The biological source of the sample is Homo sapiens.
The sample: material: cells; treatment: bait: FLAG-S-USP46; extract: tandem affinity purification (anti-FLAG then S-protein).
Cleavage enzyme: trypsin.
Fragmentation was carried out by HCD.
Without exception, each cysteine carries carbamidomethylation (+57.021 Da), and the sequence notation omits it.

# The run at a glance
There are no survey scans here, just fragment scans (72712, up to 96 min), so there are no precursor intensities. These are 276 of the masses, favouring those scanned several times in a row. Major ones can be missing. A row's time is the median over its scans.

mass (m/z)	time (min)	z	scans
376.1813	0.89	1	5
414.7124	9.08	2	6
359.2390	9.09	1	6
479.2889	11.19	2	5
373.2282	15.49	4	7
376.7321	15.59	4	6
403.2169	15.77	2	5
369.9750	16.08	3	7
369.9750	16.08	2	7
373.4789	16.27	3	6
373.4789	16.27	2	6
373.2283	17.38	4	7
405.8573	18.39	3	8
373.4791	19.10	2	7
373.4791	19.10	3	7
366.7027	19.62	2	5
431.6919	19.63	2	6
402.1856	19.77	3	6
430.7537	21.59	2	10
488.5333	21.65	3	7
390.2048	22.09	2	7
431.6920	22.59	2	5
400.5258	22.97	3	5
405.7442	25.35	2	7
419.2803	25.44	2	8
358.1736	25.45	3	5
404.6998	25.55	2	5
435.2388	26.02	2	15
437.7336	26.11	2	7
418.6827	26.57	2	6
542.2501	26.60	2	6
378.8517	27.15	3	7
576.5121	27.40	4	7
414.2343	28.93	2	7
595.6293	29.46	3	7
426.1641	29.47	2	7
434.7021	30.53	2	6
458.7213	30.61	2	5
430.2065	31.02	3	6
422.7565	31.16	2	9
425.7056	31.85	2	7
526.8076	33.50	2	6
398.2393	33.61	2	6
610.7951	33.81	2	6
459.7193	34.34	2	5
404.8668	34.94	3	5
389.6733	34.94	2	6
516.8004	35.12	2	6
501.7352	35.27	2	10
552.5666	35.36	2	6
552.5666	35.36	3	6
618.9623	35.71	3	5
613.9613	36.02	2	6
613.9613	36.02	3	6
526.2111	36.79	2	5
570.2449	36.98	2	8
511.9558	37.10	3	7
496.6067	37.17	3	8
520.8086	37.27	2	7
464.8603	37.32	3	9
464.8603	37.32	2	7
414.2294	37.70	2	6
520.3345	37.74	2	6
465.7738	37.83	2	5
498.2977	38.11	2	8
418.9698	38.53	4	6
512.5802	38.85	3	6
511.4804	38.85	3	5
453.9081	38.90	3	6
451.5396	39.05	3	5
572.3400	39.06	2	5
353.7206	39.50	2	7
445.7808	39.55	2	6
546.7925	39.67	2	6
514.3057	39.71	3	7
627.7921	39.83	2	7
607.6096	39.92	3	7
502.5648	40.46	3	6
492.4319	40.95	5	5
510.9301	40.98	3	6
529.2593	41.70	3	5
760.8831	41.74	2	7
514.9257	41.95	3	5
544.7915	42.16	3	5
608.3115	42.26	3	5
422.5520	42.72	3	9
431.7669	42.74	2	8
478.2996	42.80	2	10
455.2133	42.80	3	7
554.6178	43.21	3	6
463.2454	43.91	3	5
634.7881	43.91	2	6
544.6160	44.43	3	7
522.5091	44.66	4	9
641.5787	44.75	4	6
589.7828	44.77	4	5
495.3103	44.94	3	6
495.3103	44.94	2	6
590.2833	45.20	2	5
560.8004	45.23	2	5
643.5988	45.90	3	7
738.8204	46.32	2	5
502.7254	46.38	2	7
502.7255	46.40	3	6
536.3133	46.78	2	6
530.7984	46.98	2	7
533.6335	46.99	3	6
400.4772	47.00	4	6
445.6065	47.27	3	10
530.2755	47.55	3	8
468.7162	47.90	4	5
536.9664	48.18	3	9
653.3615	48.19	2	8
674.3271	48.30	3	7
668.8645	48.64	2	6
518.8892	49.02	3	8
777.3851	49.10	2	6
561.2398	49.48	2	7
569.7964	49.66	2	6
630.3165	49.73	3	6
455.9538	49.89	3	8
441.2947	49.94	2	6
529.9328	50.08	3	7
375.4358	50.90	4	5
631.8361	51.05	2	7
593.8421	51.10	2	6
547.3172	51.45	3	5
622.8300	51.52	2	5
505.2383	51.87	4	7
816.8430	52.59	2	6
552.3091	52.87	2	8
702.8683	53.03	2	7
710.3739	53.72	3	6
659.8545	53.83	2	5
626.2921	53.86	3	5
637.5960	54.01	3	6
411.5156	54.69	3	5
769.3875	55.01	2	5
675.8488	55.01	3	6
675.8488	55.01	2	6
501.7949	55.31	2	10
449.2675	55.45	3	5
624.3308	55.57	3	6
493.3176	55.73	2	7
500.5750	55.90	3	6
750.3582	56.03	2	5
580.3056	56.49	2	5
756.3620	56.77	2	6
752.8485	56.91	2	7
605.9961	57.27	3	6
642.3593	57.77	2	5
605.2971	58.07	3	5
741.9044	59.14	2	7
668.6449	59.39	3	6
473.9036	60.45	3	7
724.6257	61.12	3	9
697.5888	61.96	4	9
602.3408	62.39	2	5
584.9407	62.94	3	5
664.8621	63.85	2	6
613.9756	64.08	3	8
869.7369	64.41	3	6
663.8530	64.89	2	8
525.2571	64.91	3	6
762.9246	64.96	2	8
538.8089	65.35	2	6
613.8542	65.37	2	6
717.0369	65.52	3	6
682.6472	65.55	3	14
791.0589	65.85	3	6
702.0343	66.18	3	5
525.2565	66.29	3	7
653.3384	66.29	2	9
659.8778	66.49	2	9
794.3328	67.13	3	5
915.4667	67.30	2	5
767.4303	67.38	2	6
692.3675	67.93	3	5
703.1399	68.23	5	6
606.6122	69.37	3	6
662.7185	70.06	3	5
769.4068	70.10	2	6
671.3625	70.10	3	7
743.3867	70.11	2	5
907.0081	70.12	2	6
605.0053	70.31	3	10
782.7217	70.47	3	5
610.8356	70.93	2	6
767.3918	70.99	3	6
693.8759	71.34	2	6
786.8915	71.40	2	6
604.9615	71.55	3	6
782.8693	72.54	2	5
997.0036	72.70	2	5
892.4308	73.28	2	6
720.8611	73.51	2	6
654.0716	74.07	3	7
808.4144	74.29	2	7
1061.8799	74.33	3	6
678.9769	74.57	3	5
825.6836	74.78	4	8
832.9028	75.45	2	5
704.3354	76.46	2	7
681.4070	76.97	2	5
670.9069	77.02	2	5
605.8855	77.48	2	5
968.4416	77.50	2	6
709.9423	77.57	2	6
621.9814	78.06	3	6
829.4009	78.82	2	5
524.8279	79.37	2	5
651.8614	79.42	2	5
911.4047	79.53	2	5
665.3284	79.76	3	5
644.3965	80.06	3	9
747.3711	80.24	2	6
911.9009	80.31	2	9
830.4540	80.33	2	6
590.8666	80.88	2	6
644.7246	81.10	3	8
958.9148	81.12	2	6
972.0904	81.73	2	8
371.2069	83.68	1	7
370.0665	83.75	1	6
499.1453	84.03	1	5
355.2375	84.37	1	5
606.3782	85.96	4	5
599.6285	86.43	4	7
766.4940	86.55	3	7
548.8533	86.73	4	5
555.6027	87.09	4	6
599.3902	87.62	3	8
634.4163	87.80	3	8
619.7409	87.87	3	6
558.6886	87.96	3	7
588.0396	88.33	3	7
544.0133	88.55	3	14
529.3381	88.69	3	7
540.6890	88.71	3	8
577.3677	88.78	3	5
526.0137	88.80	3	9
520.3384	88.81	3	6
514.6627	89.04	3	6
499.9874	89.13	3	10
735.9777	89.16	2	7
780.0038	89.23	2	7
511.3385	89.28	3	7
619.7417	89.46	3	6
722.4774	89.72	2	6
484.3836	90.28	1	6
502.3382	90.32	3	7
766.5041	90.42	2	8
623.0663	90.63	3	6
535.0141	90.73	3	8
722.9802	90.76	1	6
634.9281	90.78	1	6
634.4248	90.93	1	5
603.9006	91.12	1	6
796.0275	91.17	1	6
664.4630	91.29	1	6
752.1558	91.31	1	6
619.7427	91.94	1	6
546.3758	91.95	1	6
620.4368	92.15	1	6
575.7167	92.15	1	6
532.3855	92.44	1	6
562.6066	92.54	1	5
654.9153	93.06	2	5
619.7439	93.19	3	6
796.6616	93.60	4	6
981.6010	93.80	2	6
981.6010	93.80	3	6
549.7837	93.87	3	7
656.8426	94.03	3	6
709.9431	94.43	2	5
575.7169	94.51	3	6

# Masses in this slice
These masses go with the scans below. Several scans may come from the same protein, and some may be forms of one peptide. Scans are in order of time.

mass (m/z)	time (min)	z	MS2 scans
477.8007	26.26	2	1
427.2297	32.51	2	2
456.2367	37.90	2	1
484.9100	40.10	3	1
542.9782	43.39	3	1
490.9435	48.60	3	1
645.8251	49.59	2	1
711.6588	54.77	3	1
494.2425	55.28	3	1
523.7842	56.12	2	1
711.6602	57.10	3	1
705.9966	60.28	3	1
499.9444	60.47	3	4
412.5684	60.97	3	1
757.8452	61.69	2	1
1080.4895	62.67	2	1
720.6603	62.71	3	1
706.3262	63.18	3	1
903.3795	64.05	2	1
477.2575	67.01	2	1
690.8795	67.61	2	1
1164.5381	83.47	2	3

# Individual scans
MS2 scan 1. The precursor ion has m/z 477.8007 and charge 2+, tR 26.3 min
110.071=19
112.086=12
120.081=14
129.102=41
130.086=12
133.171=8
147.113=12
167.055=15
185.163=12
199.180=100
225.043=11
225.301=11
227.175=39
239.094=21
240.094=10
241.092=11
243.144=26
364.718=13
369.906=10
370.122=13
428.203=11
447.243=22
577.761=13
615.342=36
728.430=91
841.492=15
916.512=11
Call: IIIENKPK [0.60]; another sequence or form [0.40]
What each peak is: 147.113 = y1, 615.342 = y5, 728.430 = y6, 364.718 = y6++, 227.175 = b2, 129.102 = y1-H2O, 130.086 = y1-NH3, 199.180 = a2, 243.144 = NK internal

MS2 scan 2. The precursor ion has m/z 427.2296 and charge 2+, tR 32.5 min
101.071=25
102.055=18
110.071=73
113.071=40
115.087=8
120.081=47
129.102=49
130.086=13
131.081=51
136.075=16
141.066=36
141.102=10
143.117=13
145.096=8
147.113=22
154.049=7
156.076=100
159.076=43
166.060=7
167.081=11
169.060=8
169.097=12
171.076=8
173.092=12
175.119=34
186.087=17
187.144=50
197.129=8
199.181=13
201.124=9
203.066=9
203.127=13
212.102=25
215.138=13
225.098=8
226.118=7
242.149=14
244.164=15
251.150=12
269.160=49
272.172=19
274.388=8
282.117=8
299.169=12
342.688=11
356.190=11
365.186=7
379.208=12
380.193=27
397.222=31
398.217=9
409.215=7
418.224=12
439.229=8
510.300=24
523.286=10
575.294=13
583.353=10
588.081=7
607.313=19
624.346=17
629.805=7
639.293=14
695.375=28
Call: GTANIQLH [0.99]
What each peak is: 156.076 = y1, 269.160 = y2, 397.222 = y3, 510.300 = y4, 624.346 = y5, 159.076 = b2, 251.150 = y2-H2O, 379.208 = y3-H2O, 380.193 = y3-NH3, 607.313 = y5-NH3, 141.066 = b2-H2O, 212.102 = b3-H2O, 439.229 = b5-H2O, 131.081 = a2, 418.224 = precursor-H2O++, 145.096 = TA-CO internal, 173.092 = TA internal, 186.087 = AN internal, 242.149 = IQ internal, 299.169 = ANI internal, 356.190 = NIQ internal, 101.071 = immonium Q, 110.071 = immonium H

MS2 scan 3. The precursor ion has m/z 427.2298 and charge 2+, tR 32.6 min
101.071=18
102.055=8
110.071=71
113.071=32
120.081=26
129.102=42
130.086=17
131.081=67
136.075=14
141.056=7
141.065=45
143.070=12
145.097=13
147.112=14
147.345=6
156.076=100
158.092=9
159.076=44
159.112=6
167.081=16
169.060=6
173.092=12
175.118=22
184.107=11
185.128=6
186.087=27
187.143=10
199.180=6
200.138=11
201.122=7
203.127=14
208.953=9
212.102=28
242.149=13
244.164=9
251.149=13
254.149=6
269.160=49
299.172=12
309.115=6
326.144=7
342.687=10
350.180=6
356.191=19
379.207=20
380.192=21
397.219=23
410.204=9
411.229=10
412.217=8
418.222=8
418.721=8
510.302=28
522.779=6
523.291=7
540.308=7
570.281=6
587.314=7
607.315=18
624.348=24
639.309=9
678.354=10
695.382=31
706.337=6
Same precursor as scan 2 and at about the same time. Shared peaks include that scan's b2, y1, y2, y3, y4 and y5.
Call: GTANIQLH [0.99]
What each peak is: 156.076 = y1, 269.160 = y2, 397.219 = y3, 510.302 = y4, 624.348 = y5, 695.382 = y6, 159.076 = b2, 251.149 = y2-H2O, 379.207 = y3-H2O, 380.192 = y3-NH3, 607.315 = y5-NH3, 678.354 = y6-NH3, 141.065 = b2-H2O, 212.102 = b3-H2O, 326.144 = b4-H2O, 131.081 = a2, 418.222 = precursor-H2O++, 145.097 = TA-CO internal, 158.092 = AN-CO internal, 173.092 = TA internal, 186.087 = AN internal, 242.149 = IQ internal, 299.172 = ANI internal, 356.191 = NIQ internal, 101.071 = immonium Q, 110.071 = immonium H, 418.721 = precursor-H2O++ isotope

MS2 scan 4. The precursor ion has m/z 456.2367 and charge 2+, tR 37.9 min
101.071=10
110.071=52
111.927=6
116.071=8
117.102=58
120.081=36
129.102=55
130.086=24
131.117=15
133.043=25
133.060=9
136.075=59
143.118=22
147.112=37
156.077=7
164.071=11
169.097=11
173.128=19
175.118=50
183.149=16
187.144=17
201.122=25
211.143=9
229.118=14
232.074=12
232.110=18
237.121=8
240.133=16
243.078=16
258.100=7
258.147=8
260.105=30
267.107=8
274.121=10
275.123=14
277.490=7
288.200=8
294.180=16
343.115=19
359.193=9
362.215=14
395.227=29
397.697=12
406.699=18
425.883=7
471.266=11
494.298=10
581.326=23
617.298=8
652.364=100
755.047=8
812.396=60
Call: VCASVTFK [0.99]
What each peak is: 147.112 = y1, 294.180 = y2, 395.227 = y3, 494.298 = y4, 581.326 = y5, 652.364 = y6, 812.396 = y7, 406.699 = y7++, 260.105 = b2, 129.102 = y1-H2O, 130.086 = y1-NH3, 397.697 = y7-H2O++, 232.110 = a2, 359.193 = ASVT internal, 120.081 = immonium F, 133.043 = immonium C(cam)

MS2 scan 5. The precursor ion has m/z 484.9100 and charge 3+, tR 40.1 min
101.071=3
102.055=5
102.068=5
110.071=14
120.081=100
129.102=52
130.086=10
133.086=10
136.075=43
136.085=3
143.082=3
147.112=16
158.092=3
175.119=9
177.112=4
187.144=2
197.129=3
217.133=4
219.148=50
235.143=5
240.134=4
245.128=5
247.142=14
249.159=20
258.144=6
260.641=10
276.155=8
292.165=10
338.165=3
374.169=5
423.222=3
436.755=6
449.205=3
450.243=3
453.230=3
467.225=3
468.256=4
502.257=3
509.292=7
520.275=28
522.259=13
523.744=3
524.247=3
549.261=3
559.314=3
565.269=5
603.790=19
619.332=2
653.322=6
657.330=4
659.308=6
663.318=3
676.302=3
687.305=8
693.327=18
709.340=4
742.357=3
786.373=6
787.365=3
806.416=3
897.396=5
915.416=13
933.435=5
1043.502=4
Call: FVYKEEHPFEK [0.99]
What each peak is: 147.112 = y1, 276.155 = y2, 423.222 = y3, 520.275 = y4, 260.641 = y4++, 657.330 = y5, 786.373 = y6, 915.416 = y7, 1043.502 = y8, 522.259 = y8++, 603.790 = y9++, 653.322 = y10++, 247.142 = b2, 933.435 = b7, 467.225 = b7++, 129.102 = y1-H2O, 130.086 = y1-NH3, 258.144 = y2-H2O, 897.396 = y7-H2O, 449.205 = y7-H2O++, 219.148 = a2, 217.133 = PF-CO internal, 245.128 = PF internal, 292.165 = YK internal, 374.169 = PFE internal, 524.247 = KEEH internal, 102.055 = immonium E, 110.071 = immonium H, 120.081 = immonium F, 136.075 = immonium Y

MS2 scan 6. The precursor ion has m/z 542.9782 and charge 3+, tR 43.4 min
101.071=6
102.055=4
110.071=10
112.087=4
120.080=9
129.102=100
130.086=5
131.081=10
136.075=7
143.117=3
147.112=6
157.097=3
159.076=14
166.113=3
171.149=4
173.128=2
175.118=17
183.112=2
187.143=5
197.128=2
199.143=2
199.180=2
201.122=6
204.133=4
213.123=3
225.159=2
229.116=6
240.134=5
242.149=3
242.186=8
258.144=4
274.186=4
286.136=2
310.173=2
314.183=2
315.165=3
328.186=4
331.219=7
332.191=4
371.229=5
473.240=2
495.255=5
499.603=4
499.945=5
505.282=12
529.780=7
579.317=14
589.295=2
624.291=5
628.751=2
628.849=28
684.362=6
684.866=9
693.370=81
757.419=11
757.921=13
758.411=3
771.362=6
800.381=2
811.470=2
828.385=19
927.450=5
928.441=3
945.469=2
Call: LKEVVLQVEEERR [0.99]
What each peak is: 175.118 = y1, 331.219 = y2, 166.113 = y2++, 945.469 = y7, 473.240 = y7++, 529.780 = y8++, 579.317 = y9++, 628.849 = y10++, 693.370 = y11++, 757.419 = y12++, 505.282 = y12+++, 242.186 = b2, 371.229 = b3, 800.381 = y6-NH3, 928.441 = y7-NH3, 684.362 = y11-H2O++, 225.159 = b2-NH3, 310.173 = EVV-H2O internal, 328.186 = EVV internal, 101.071 = immonium Q, 102.055 = immonium E, 112.087 = immonium R-NH3, 684.866 = y11-H2O++ isotope, 757.921 = y12++ isotope
Apparently also in the isolation window: SAVGFEYQGK, 2+, precursor 543.27. Ions: 147.112 = y1, 159.076 = b2, 204.133 = y2, 258.144 = b3, 315.165 = b4, 332.191 = y3, 495.255 = y4, 771.362 = y6, 828.385 = y7, 927.450 = y8

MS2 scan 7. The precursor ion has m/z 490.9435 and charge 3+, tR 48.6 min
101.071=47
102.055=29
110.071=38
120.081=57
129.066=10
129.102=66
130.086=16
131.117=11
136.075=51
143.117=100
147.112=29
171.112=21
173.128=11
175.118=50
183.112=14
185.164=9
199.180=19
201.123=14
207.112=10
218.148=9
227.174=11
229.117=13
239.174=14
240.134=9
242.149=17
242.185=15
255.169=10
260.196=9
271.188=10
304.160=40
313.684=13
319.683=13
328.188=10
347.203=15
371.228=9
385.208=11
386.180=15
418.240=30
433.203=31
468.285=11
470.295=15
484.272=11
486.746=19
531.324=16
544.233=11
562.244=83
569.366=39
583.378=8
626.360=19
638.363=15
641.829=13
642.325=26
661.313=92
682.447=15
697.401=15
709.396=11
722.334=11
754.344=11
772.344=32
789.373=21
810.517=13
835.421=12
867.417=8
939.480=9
Relative to scan 6, the neutral mass is about 156.10 Da lighter. Recurring here: scan 6's b2, b3 and y1. Shifted by that mass: scan 6's y7 to 789.373 (y6 here).
Call: LKEVVLQVEEER [0.99]
What each peak is: 175.118 = y1, 304.160 = y2, 433.203 = y3, 562.244 = y4, 661.313 = y5, 789.373 = y6, 242.185 = b2, 371.228 = b3, 470.295 = b4, 569.366 = b5, 682.447 = b6, 544.233 = y4-H2O, 772.344 = y6-NH3, 386.180 = y6-H2O++, 328.188 = EVV internal, 101.071 = immonium Q, 102.055 = immonium E

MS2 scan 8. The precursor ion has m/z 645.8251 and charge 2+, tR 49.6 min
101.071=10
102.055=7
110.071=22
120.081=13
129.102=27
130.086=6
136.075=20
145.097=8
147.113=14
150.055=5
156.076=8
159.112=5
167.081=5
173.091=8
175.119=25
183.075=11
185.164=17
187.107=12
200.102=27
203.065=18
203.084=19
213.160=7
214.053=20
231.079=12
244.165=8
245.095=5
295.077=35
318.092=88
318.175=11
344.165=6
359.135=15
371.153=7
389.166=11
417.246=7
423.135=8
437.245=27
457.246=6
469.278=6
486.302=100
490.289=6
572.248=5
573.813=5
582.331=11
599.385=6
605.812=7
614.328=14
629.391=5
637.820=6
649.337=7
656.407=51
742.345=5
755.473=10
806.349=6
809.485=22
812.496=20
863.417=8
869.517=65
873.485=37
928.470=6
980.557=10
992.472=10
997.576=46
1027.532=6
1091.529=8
Call: AQVDEVVDIM(ox)R [0.35]; another sequence or form [0.65]
What each peak is: 175.119 = y1, 649.337 = y5, 992.472 = y8, 1091.529 = y9, 200.102 = b2, 928.470 = y8-CH4SO, 1027.532 = y9-CH4SO, 183.075 = b2-NH3, 101.071 = immonium Q, 102.055 = immonium E

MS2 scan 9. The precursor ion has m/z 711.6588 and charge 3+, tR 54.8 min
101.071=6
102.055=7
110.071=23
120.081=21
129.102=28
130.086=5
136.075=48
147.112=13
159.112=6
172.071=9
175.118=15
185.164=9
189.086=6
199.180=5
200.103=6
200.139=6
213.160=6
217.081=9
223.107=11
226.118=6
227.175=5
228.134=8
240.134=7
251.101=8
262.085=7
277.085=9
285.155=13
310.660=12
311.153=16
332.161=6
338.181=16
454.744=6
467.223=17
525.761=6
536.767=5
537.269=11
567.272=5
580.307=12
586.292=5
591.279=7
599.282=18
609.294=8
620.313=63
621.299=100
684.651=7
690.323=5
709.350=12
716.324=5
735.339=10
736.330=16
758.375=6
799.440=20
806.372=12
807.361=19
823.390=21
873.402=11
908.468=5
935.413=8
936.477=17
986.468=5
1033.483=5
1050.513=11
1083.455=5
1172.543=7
Call: SELHIENLNM(ox)EADPGQYR at M+1 [0.50]; SELHIENLNM(ox)EADPGQ(deam)YR [0.25]; another sequence or form [0.25]
What each peak is, taking the likeliest candidate: 175.118 = y1, 338.181 = y2, 620.313 = y5, 310.660 = y5++, 735.339 = y6, 806.372 = y7, 935.413 = y8, 217.081 = b2, 467.223 = b4, 580.307 = b5, 709.350 = b6, 823.390 = b7, 936.477 = b8, 1050.513 = b9, 525.761 = b9++, 599.282 = b10++, 1033.483 = b9-NH3, 189.086 = a2, 200.139 = NL-CO internal, 228.134 = NL internal, 262.085 = NM(ox) internal, 277.085 = M(ox)E internal, 101.071 = immonium Q, 102.055 = immonium E, 110.071 = immonium H, 136.075 = immonium Y

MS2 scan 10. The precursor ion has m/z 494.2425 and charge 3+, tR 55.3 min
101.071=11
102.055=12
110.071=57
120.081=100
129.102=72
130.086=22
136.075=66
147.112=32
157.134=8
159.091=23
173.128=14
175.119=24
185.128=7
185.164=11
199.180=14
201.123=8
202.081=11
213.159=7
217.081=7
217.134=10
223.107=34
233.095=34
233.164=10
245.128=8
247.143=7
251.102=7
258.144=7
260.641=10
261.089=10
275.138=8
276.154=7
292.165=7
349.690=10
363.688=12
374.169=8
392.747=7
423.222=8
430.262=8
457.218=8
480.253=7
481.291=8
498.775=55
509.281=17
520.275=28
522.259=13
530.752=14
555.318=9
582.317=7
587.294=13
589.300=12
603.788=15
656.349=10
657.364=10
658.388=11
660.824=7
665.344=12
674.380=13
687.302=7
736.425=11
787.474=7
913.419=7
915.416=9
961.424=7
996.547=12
Relative to scan 5, this peptide measures about 28.00 Da heavier. Shared peaks include scan 5's y1, y2, y3, y4, y4++, y7, y8++ and y9++. Moved by the same mass: that scan's b2 to 275.138.
Call: (fo)-FVYKEEHPFEK [0.70]; another sequence or form [0.30]
What each peak is: 147.112 = y1, 276.154 = y2, 423.222 = y3, 520.275 = y4, 260.641 = y4++, 915.416 = y7, 522.259 = y8++, 603.788 = y9++, 275.138 = b2, 129.102 = y1-H2O, 130.086 = y1-NH3, 258.144 = y2-H2O, 247.143 = a2, 374.169 = PFE internal, 102.055 = immonium E, 110.071 = immonium H, 120.081 = immonium F, 136.075 = immonium Y

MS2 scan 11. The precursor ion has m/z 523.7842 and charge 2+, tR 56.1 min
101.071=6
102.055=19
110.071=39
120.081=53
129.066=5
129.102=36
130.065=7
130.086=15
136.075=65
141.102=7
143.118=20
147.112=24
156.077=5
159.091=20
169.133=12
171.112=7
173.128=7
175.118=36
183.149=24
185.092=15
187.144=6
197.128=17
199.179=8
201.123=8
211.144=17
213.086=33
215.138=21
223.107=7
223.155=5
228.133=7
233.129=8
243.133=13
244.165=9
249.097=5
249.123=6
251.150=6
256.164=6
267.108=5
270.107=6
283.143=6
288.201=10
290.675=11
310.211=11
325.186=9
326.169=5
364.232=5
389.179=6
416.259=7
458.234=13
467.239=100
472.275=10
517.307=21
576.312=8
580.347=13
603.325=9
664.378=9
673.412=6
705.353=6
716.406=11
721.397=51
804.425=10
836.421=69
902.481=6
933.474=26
Call: LPDGFTQLR [0.99]
What each peak is: 175.118 = y1, 288.201 = y2, 416.259 = y3, 517.307 = y4, 664.378 = y5, 721.397 = y6, 836.421 = y7, 933.474 = y8, 467.239 = y8++, 211.144 = b2, 326.169 = b3, 458.234 = y8-H2O++, 183.149 = a2, 185.092 = PD-CO internal, 213.086 = PD internal, 249.123 = FT internal, 270.107 = PDG internal, 101.071 = immonium Q, 120.081 = immonium F

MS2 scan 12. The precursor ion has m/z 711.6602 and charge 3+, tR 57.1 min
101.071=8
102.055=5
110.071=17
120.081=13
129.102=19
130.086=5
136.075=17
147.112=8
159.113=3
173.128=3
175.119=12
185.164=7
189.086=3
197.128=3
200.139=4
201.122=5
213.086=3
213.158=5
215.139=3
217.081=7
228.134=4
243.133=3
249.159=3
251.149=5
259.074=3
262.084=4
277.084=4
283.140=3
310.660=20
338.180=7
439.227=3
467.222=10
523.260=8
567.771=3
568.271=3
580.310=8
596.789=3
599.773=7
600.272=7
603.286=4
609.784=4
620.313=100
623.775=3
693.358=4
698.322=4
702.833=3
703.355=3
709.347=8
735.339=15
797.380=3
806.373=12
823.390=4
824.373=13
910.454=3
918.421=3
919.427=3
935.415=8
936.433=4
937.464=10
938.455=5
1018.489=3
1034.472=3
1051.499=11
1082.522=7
Call: SELHIEN(deam)LNM(ox)EADPGQYR [0.95]
What each peak is: 175.119 = y1, 338.180 = y2, 523.260 = y4, 620.313 = y5, 310.660 = y5++, 735.339 = y6, 806.373 = y7, 935.415 = y8, 217.081 = b2, 467.222 = b4, 580.310 = b5, 709.347 = b6, 824.373 = b7, 937.464 = b8, 1051.499 = b9, 599.773 = b10++, 603.286 = y5-NH3, 1034.472 = b9-NH3, 189.086 = a2, 439.227 = a4, 200.139 = LN-CO internal, 213.086 = DP internal, 215.139 = EL-CO internal, 228.134 = LN internal, 243.133 = EL internal, 251.149 = LH internal, 259.074 = M(ox)E-H2O internal, 262.084 = NM(ox) internal, 277.084 = M(ox)E internal, 283.140 = PGQ internal, 101.071 = immonium Q, 102.055 = immonium E, 110.071 = immonium H, 136.075 = immonium Y, 600.272 = b10++ isotope

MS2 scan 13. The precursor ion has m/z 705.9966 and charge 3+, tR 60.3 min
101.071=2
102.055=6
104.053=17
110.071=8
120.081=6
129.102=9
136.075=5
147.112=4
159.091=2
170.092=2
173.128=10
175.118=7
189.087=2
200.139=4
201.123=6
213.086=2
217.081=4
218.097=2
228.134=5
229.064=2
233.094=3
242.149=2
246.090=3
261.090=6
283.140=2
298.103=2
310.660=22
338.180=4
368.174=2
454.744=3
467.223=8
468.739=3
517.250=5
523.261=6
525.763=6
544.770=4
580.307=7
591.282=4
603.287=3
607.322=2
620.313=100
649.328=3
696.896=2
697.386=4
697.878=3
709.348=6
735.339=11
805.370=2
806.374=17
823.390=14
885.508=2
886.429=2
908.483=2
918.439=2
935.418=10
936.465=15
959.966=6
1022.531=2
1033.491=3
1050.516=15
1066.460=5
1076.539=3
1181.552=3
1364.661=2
Against scan 12, the neutral mass is about 16.99 Da lighter. Recurring here: that scan's y1, y2, y4, y5, y5++, y6, y7 and y8. Moved by the same mass, divided by the ion's charge: scan 12's b10++ to 591.282.
Call: SELHIENLNMEADPGQYR [0.99]
What each peak is: 175.118 = y1, 338.180 = y2, 523.261 = y4, 620.313 = y5, 310.660 = y5++, 735.339 = y6, 368.174 = y6++, 806.374 = y7, 935.418 = y8, 1066.460 = y9, 217.081 = b2, 467.223 = b4, 580.307 = b5, 709.348 = b6, 823.390 = b7, 468.739 = b8++, 1050.516 = b9, 525.763 = b9++, 1181.552 = b10, 591.282 = b10++, 603.287 = y5-NH3, 1033.491 = b9-NH3, 517.250 = b9-NH3++, 189.087 = a2, 200.139 = NL-CO internal, 213.086 = DP internal, 218.097 = NM-CO internal, 228.134 = NL internal, 233.094 = ME-CO internal, 246.090 = NM internal, 261.090 = ME internal, 283.140 = PGQ internal, 101.071 = immonium Q, 102.055 = immonium E, 104.053 = immonium M, 110.071 = immonium H, 136.075 = immonium Y

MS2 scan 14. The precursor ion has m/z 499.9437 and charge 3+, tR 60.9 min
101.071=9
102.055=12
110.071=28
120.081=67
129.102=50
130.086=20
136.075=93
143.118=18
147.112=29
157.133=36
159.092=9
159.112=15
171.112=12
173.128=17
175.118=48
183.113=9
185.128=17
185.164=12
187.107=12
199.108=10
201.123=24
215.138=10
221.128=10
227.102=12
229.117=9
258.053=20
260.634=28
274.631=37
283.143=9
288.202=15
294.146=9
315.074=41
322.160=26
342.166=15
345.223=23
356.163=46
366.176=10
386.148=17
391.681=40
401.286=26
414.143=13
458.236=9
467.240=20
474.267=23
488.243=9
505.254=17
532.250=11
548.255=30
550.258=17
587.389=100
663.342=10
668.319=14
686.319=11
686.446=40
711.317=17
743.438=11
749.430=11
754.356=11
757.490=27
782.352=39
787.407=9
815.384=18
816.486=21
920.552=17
Call: HLDPSLANYLVQK [0.60]; another sequence or form [0.40]
What each peak is: 147.112 = y1, 366.176 = b3, 550.258 = b5, 663.342 = b6, 129.102 = y1-H2O, 130.086 = y1-NH3, 532.250 = b5-H2O, 101.071 = immonium Q, 110.071 = immonium H, 136.075 = immonium Y

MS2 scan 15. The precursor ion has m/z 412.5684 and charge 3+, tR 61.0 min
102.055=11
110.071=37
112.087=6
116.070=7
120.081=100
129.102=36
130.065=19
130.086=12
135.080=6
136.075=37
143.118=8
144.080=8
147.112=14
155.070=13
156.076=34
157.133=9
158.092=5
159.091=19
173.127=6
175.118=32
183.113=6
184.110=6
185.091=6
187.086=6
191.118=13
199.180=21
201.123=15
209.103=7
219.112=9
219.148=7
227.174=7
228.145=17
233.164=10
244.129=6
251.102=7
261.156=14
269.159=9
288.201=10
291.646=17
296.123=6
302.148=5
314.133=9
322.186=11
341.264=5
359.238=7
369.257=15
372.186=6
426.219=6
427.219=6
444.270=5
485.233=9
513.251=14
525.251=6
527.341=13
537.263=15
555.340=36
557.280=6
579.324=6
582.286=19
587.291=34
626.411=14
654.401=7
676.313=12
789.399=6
Call: RLVWVPSELH [0.99]
What each peak is: 156.076 = y1, 269.159 = y2, 485.233 = y4, 582.286 = y5, 291.646 = y5++, 369.257 = b3, 555.340 = b4, 654.401 = b5, 341.264 = a3, 527.341 = a4, 626.411 = a5, 296.123 = PSE-H2O internal, 314.133 = PSE internal, 427.219 = PSEL internal, 102.055 = immonium E, 110.071 = immonium H, 112.087 = immonium R-NH3, 159.091 = immonium W

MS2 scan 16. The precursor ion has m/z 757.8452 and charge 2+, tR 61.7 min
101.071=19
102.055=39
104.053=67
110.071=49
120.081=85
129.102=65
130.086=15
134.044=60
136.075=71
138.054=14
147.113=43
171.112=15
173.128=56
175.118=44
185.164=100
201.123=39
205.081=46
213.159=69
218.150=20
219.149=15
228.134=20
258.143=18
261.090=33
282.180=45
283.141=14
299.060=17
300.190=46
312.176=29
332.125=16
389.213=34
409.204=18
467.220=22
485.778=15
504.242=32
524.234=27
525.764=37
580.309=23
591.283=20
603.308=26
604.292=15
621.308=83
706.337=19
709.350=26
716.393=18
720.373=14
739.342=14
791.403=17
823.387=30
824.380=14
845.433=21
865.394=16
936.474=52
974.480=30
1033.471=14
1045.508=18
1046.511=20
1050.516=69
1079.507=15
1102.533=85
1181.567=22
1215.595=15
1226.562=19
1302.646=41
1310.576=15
Against scan 13, this peptide measures about 601.29 Da lighter. Recurring here: scan 13's b4, b5, b6, b7, b9, b9++, b10 and b10++. Shifted by that mass: that scan's y6 to 134.044 (y1 here), y7 to 205.081 (y2 here).
Call: SELHIENLNMEAD [0.99]
What each peak is: 134.044 = y1, 205.081 = y2, 467.220 = b4, 580.309 = b5, 709.350 = b6, 823.387 = b7, 936.474 = b8, 1050.516 = b9, 525.764 = b9++, 1181.567 = b10, 591.283 = b10++, 332.125 = MEA internal, 102.055 = immonium E, 104.053 = immonium M, 110.071 = immonium H

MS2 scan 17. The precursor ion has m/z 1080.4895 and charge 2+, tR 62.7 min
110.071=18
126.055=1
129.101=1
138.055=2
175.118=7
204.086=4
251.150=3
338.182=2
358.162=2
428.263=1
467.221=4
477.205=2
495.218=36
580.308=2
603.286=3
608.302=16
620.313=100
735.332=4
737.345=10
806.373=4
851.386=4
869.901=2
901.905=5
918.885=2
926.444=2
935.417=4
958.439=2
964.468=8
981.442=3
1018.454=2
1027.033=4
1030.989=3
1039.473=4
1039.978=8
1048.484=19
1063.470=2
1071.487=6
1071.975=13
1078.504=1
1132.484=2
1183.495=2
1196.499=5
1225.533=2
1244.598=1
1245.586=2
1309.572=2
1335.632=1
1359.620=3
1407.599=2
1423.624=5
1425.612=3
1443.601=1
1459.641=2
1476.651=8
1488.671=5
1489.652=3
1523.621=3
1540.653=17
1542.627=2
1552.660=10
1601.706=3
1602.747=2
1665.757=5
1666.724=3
Relative to scan 12, the neutral mass is about 27.01 Da heavier. Shared peaks include scan 12's y1, y2, y5, y6, y7 and y8. Moved by the same mass: that scan's b7 to 851.386, b8 to 964.468, b9 to 1078.504.
Call: (fo)-SELHIENLNM(ox)EADPGQYR [0.80]; another sequence or form [0.20]
What each peak is: 175.118 = y1, 338.182 = y2, 620.313 = y5, 735.332 = y6, 806.373 = y7, 935.417 = y8, 1196.499 = y10, 1309.572 = y11, 1423.624 = y12, 1552.660 = y13, 1665.757 = y14, 901.905 = y15++, 958.439 = y16++, 358.162 = b3, 495.218 = b4, 608.302 = b5, 737.345 = b6, 851.386 = b7, 964.468 = b8, 1078.504 = b9, 1225.533 = b10, 1425.612 = b12, 1540.653 = b13, 603.286 = y5-NH3, 1018.454 = y9-CH4SO, 1245.586 = y11-CH4SO, 1359.620 = y12-CH4SO, 1488.671 = y13-CH4SO, 869.901 = y15-CH4SO++, 926.444 = y16-CH4SO++, 477.205 = b4-H2O, 1407.599 = b12-H2O, 1476.651 = b13-CH4SO, 1523.621 = b13-NH3, 467.221 = a4, 580.308 = a5, 1048.484 = precursor-CH4SO++, 1071.487 = precursor-H2O++, 1071.975 = precursor-NH3++, 251.150 = LH internal, 110.071 = immonium H

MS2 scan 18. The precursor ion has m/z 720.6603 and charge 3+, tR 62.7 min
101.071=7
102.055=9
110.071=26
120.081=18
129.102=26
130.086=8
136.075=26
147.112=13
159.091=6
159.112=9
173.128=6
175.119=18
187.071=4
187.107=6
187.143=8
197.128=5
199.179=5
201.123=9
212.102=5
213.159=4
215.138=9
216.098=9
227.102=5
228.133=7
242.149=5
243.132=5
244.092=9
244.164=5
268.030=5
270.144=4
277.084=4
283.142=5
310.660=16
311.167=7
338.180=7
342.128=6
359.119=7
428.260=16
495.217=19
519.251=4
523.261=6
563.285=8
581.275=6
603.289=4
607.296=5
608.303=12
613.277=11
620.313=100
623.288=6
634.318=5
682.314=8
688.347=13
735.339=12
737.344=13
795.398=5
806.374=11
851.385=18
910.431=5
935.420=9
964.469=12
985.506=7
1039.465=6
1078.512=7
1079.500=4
Compared with scan 12, the neutral mass is about 27.00 Da heavier. Recurring here: that scan's y1, y2, y4, y5, y5++, y6, y7 and y8. Shifted by that mass, divided by the ion's charge: that scan's b7 to 851.385, b8 to 964.469, b9 to 1078.512, b10++ to 613.277.
Call: (fo)-SELHIENLNM(ox)EADPGQYR [0.85]; another sequence or form [0.15]
What each peak is: 175.119 = y1, 338.180 = y2, 523.261 = y4, 620.313 = y5, 310.660 = y5++, 735.339 = y6, 806.374 = y7, 935.420 = y8, 682.314 = y17+++, 495.217 = b4, 608.303 = b5, 737.344 = b6, 851.385 = b7, 964.469 = b8, 1078.512 = b9, 613.277 = b10++, 603.289 = y5-NH3, 187.071 = AD internal, 215.138 = EL-CO internal, 216.098 = EN-CO internal, 228.133 = NL internal, 243.132 = EL internal, 244.092 = EN internal, 277.084 = M(ox)E internal, 283.142 = PGQ internal, 101.071 = immonium Q, 102.055 = immonium E, 110.071 = immonium H, 136.075 = immonium Y

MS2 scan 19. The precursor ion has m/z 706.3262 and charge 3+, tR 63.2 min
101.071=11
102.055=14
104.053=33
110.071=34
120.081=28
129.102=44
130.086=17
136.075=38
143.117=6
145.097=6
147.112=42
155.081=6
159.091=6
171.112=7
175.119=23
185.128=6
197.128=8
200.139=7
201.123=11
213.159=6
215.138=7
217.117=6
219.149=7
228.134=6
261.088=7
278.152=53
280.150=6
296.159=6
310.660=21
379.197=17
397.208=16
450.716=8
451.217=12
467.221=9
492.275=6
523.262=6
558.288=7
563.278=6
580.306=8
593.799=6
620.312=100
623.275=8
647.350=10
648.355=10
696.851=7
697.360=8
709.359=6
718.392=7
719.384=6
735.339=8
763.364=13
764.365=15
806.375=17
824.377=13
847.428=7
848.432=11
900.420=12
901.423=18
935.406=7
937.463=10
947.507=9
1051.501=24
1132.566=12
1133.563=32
Against scan 13, the neutral mass is about 0.99 Da heavier. Shared peaks include scan 13's b6, y1, y4, y5, y5++, y6, y7 and y8. Shifted by that mass: that scan's b7 to 824.377, b9 to 1051.501.
Call: SELHIEN(deam)LNMEADPGQYR [0.98]
What each peak is: 175.119 = y1, 523.262 = y4, 620.312 = y5, 310.660 = y5++, 735.339 = y6, 806.375 = y7, 935.406 = y8, 467.221 = b4, 580.306 = b5, 709.359 = b6, 824.377 = b7, 937.463 = b8, 1051.501 = b9, 101.071 = immonium Q, 102.055 = immonium E, 104.053 = immonium M, 110.071 = immonium H, 136.075 = immonium Y

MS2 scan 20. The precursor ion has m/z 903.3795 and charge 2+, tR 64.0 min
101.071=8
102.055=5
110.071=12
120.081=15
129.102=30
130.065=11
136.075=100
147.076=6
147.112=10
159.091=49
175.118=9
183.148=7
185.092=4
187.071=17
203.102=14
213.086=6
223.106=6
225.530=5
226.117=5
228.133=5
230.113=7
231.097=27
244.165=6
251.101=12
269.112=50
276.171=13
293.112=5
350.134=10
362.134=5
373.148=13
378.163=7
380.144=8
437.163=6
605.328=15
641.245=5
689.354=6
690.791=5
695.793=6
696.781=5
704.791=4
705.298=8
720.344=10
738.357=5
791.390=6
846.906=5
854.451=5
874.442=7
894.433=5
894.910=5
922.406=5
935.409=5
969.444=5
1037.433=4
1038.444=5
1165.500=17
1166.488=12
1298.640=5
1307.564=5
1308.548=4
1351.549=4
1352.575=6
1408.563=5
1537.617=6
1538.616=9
Call: TEFKVDSDDQWGEYS [0.99]
What each peak is: 269.112 = y2, 641.245 = y5, 231.097 = b2, 378.163 = b3, 605.328 = b5, 720.344 = b6, 922.406 = b8, 1037.433 = b9, 1165.500 = b10, 1351.549 = b11, 1408.563 = b12, 704.791 = b12++, 1537.617 = b13, 251.101 = y2-H2O, 380.144 = y3-H2O, 437.163 = y4-H2O, 213.086 = b2-H2O, 695.793 = b12-H2O++, 203.102 = a2, 187.071 = GE internal, 293.112 = EY internal, 350.134 = GEY internal, 373.148 = WGE internal, 101.071 = immonium Q, 102.055 = immonium E, 120.081 = immonium F, 136.075 = immonium Y, 159.091 = immonium W, 1038.444 = b9 isotope, 1538.616 = b13 isotope

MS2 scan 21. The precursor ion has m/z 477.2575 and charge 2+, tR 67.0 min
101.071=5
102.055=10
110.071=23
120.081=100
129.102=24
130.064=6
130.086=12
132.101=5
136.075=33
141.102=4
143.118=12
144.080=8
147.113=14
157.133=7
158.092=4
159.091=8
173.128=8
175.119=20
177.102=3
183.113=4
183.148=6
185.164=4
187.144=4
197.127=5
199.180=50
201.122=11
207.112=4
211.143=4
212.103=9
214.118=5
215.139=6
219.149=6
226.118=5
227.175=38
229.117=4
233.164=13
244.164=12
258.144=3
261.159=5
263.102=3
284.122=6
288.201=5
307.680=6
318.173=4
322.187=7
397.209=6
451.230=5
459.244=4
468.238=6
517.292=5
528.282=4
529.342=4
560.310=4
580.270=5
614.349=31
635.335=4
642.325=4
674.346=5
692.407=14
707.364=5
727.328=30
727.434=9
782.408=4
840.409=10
Call: ILFQ(deam)EFR [0.99]
What each peak is: 175.119 = y1, 322.187 = y2, 451.230 = y3, 580.270 = y4, 727.328 = y5, 840.409 = y6, 227.175 = b2, 158.092 = y1-NH3, 199.180 = a2, 102.055 = immonium E, 120.081 = immonium F

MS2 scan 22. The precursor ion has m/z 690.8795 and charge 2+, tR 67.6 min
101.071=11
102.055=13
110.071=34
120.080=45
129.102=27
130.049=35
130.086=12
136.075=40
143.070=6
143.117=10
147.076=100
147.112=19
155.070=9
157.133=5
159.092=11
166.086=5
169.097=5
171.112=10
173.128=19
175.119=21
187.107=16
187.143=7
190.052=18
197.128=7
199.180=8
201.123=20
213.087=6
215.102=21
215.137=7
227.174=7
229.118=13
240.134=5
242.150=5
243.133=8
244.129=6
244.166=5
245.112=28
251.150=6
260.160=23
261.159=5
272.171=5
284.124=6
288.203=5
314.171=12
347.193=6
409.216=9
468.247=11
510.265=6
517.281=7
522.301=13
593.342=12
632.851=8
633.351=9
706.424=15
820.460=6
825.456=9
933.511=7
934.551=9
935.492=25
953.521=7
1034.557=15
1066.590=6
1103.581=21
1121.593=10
Call: SLAHLALNDVSLQ [0.99]
What each peak is: 147.076 = y1, 260.160 = y2, 347.193 = y3, 201.123 = b2, 409.216 = b4, 522.301 = b5, 593.342 = b6, 706.424 = b7, 820.460 = b8, 935.492 = b9, 468.247 = b9++, 1034.557 = b10, 1121.593 = b11, 130.049 = y1-NH3, 242.150 = y2-H2O, 243.133 = y2-NH3, 1103.581 = b11-H2O, 173.128 = a2, 244.166 = a3, 169.097 = VS-H2O internal, 187.107 = VS internal, 215.102 = DV internal, 251.150 = HL internal, 101.071 = immonium Q, 110.071 = immonium H

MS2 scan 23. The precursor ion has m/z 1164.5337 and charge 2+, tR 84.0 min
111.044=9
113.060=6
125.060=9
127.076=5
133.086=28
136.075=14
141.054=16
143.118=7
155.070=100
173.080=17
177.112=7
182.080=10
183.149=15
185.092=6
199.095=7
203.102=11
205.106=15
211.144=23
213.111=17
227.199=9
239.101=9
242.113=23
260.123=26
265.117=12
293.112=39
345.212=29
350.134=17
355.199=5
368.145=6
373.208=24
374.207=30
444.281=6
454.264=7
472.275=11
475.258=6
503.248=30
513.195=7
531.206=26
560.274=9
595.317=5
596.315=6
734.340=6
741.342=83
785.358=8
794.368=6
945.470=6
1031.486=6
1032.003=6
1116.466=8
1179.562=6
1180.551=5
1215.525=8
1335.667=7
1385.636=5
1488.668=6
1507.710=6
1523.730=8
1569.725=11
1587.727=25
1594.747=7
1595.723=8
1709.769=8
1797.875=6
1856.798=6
Call: no peptide assigned

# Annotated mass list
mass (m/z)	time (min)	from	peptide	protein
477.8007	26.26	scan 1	IIIENKPK (uncertain)	TOP2A, if the peptide is right
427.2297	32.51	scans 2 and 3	GTANIQLH	BSG
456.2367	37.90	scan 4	VCASVTFK	CSE1L
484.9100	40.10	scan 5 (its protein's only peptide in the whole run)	FVYKEEHPFEK	GABARAP (rests on one peptide)
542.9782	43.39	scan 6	LKEVVLQVEEERR	MYH14
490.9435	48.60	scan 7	LKEVVLQVEEER	MYH14
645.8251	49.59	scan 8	AQVDEVVDIM(ox)R (only a guess)	VAMP2, if the peptide is right
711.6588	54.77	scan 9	SELHIENLNM(ox)EADPGQYR at M+1 (uncertain)	BSG, if the peptide is right
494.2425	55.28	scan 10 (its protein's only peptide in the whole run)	(fo)-FVYKEEHPFEK (uncertain)	GABARAP, if the peptide is right (rests on one peptide)
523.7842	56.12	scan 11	LPDGFTQLR	SCRIB
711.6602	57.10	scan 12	SELHIEN(deam)LNM(ox)EADPGQYR	BSG
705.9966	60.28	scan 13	SELHIENLNMEADPGQYR	BSG
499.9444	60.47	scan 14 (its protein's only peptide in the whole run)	HLDPSLANYLVQK (uncertain)	SUV39H1, if the peptide is right (rests on one peptide)
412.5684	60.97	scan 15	RLVWVPSELH	MYH14
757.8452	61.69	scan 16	SELHIENLNMEAD	BSG
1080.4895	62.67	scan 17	(fo)-SELHIENLNM(ox)EADPGQYR (uncertain)	BSG, if the peptide is right
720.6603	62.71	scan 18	(fo)-SELHIENLNM(ox)EADPGQYR	BSG
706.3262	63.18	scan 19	SELHIEN(deam)LNMEADPGQYR	BSG
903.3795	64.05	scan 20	TEFKVDSDDQWGEYS	BSG
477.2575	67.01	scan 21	ILFQ(deam)EFR	MYH14
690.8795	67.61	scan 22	SLAHLALNDVSLQ	SCRIB
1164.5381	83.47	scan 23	no label	-

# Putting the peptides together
- Scans 2, 3, 12, 13, 16, 18, 19 and 20: 4 peptides of Basigin (BSG, P35613). These scans cover residues 188-202, 211-218 and 283-300 of its 385 residues. Scans 9 and 17 may belong here too.
- Scans 6, 7, 15 and 21: 4 peptides of Myosin-14 (MYH14, Q7Z406). These scans cover residues 54-63, 736-742 and 1868-1880 of its 1995 residues.
- Scans 11 and 22: 2 peptides of Protein scribble homolog (SCRIB, Q14160). These scans cover residues 120-141 of its 1655 residues.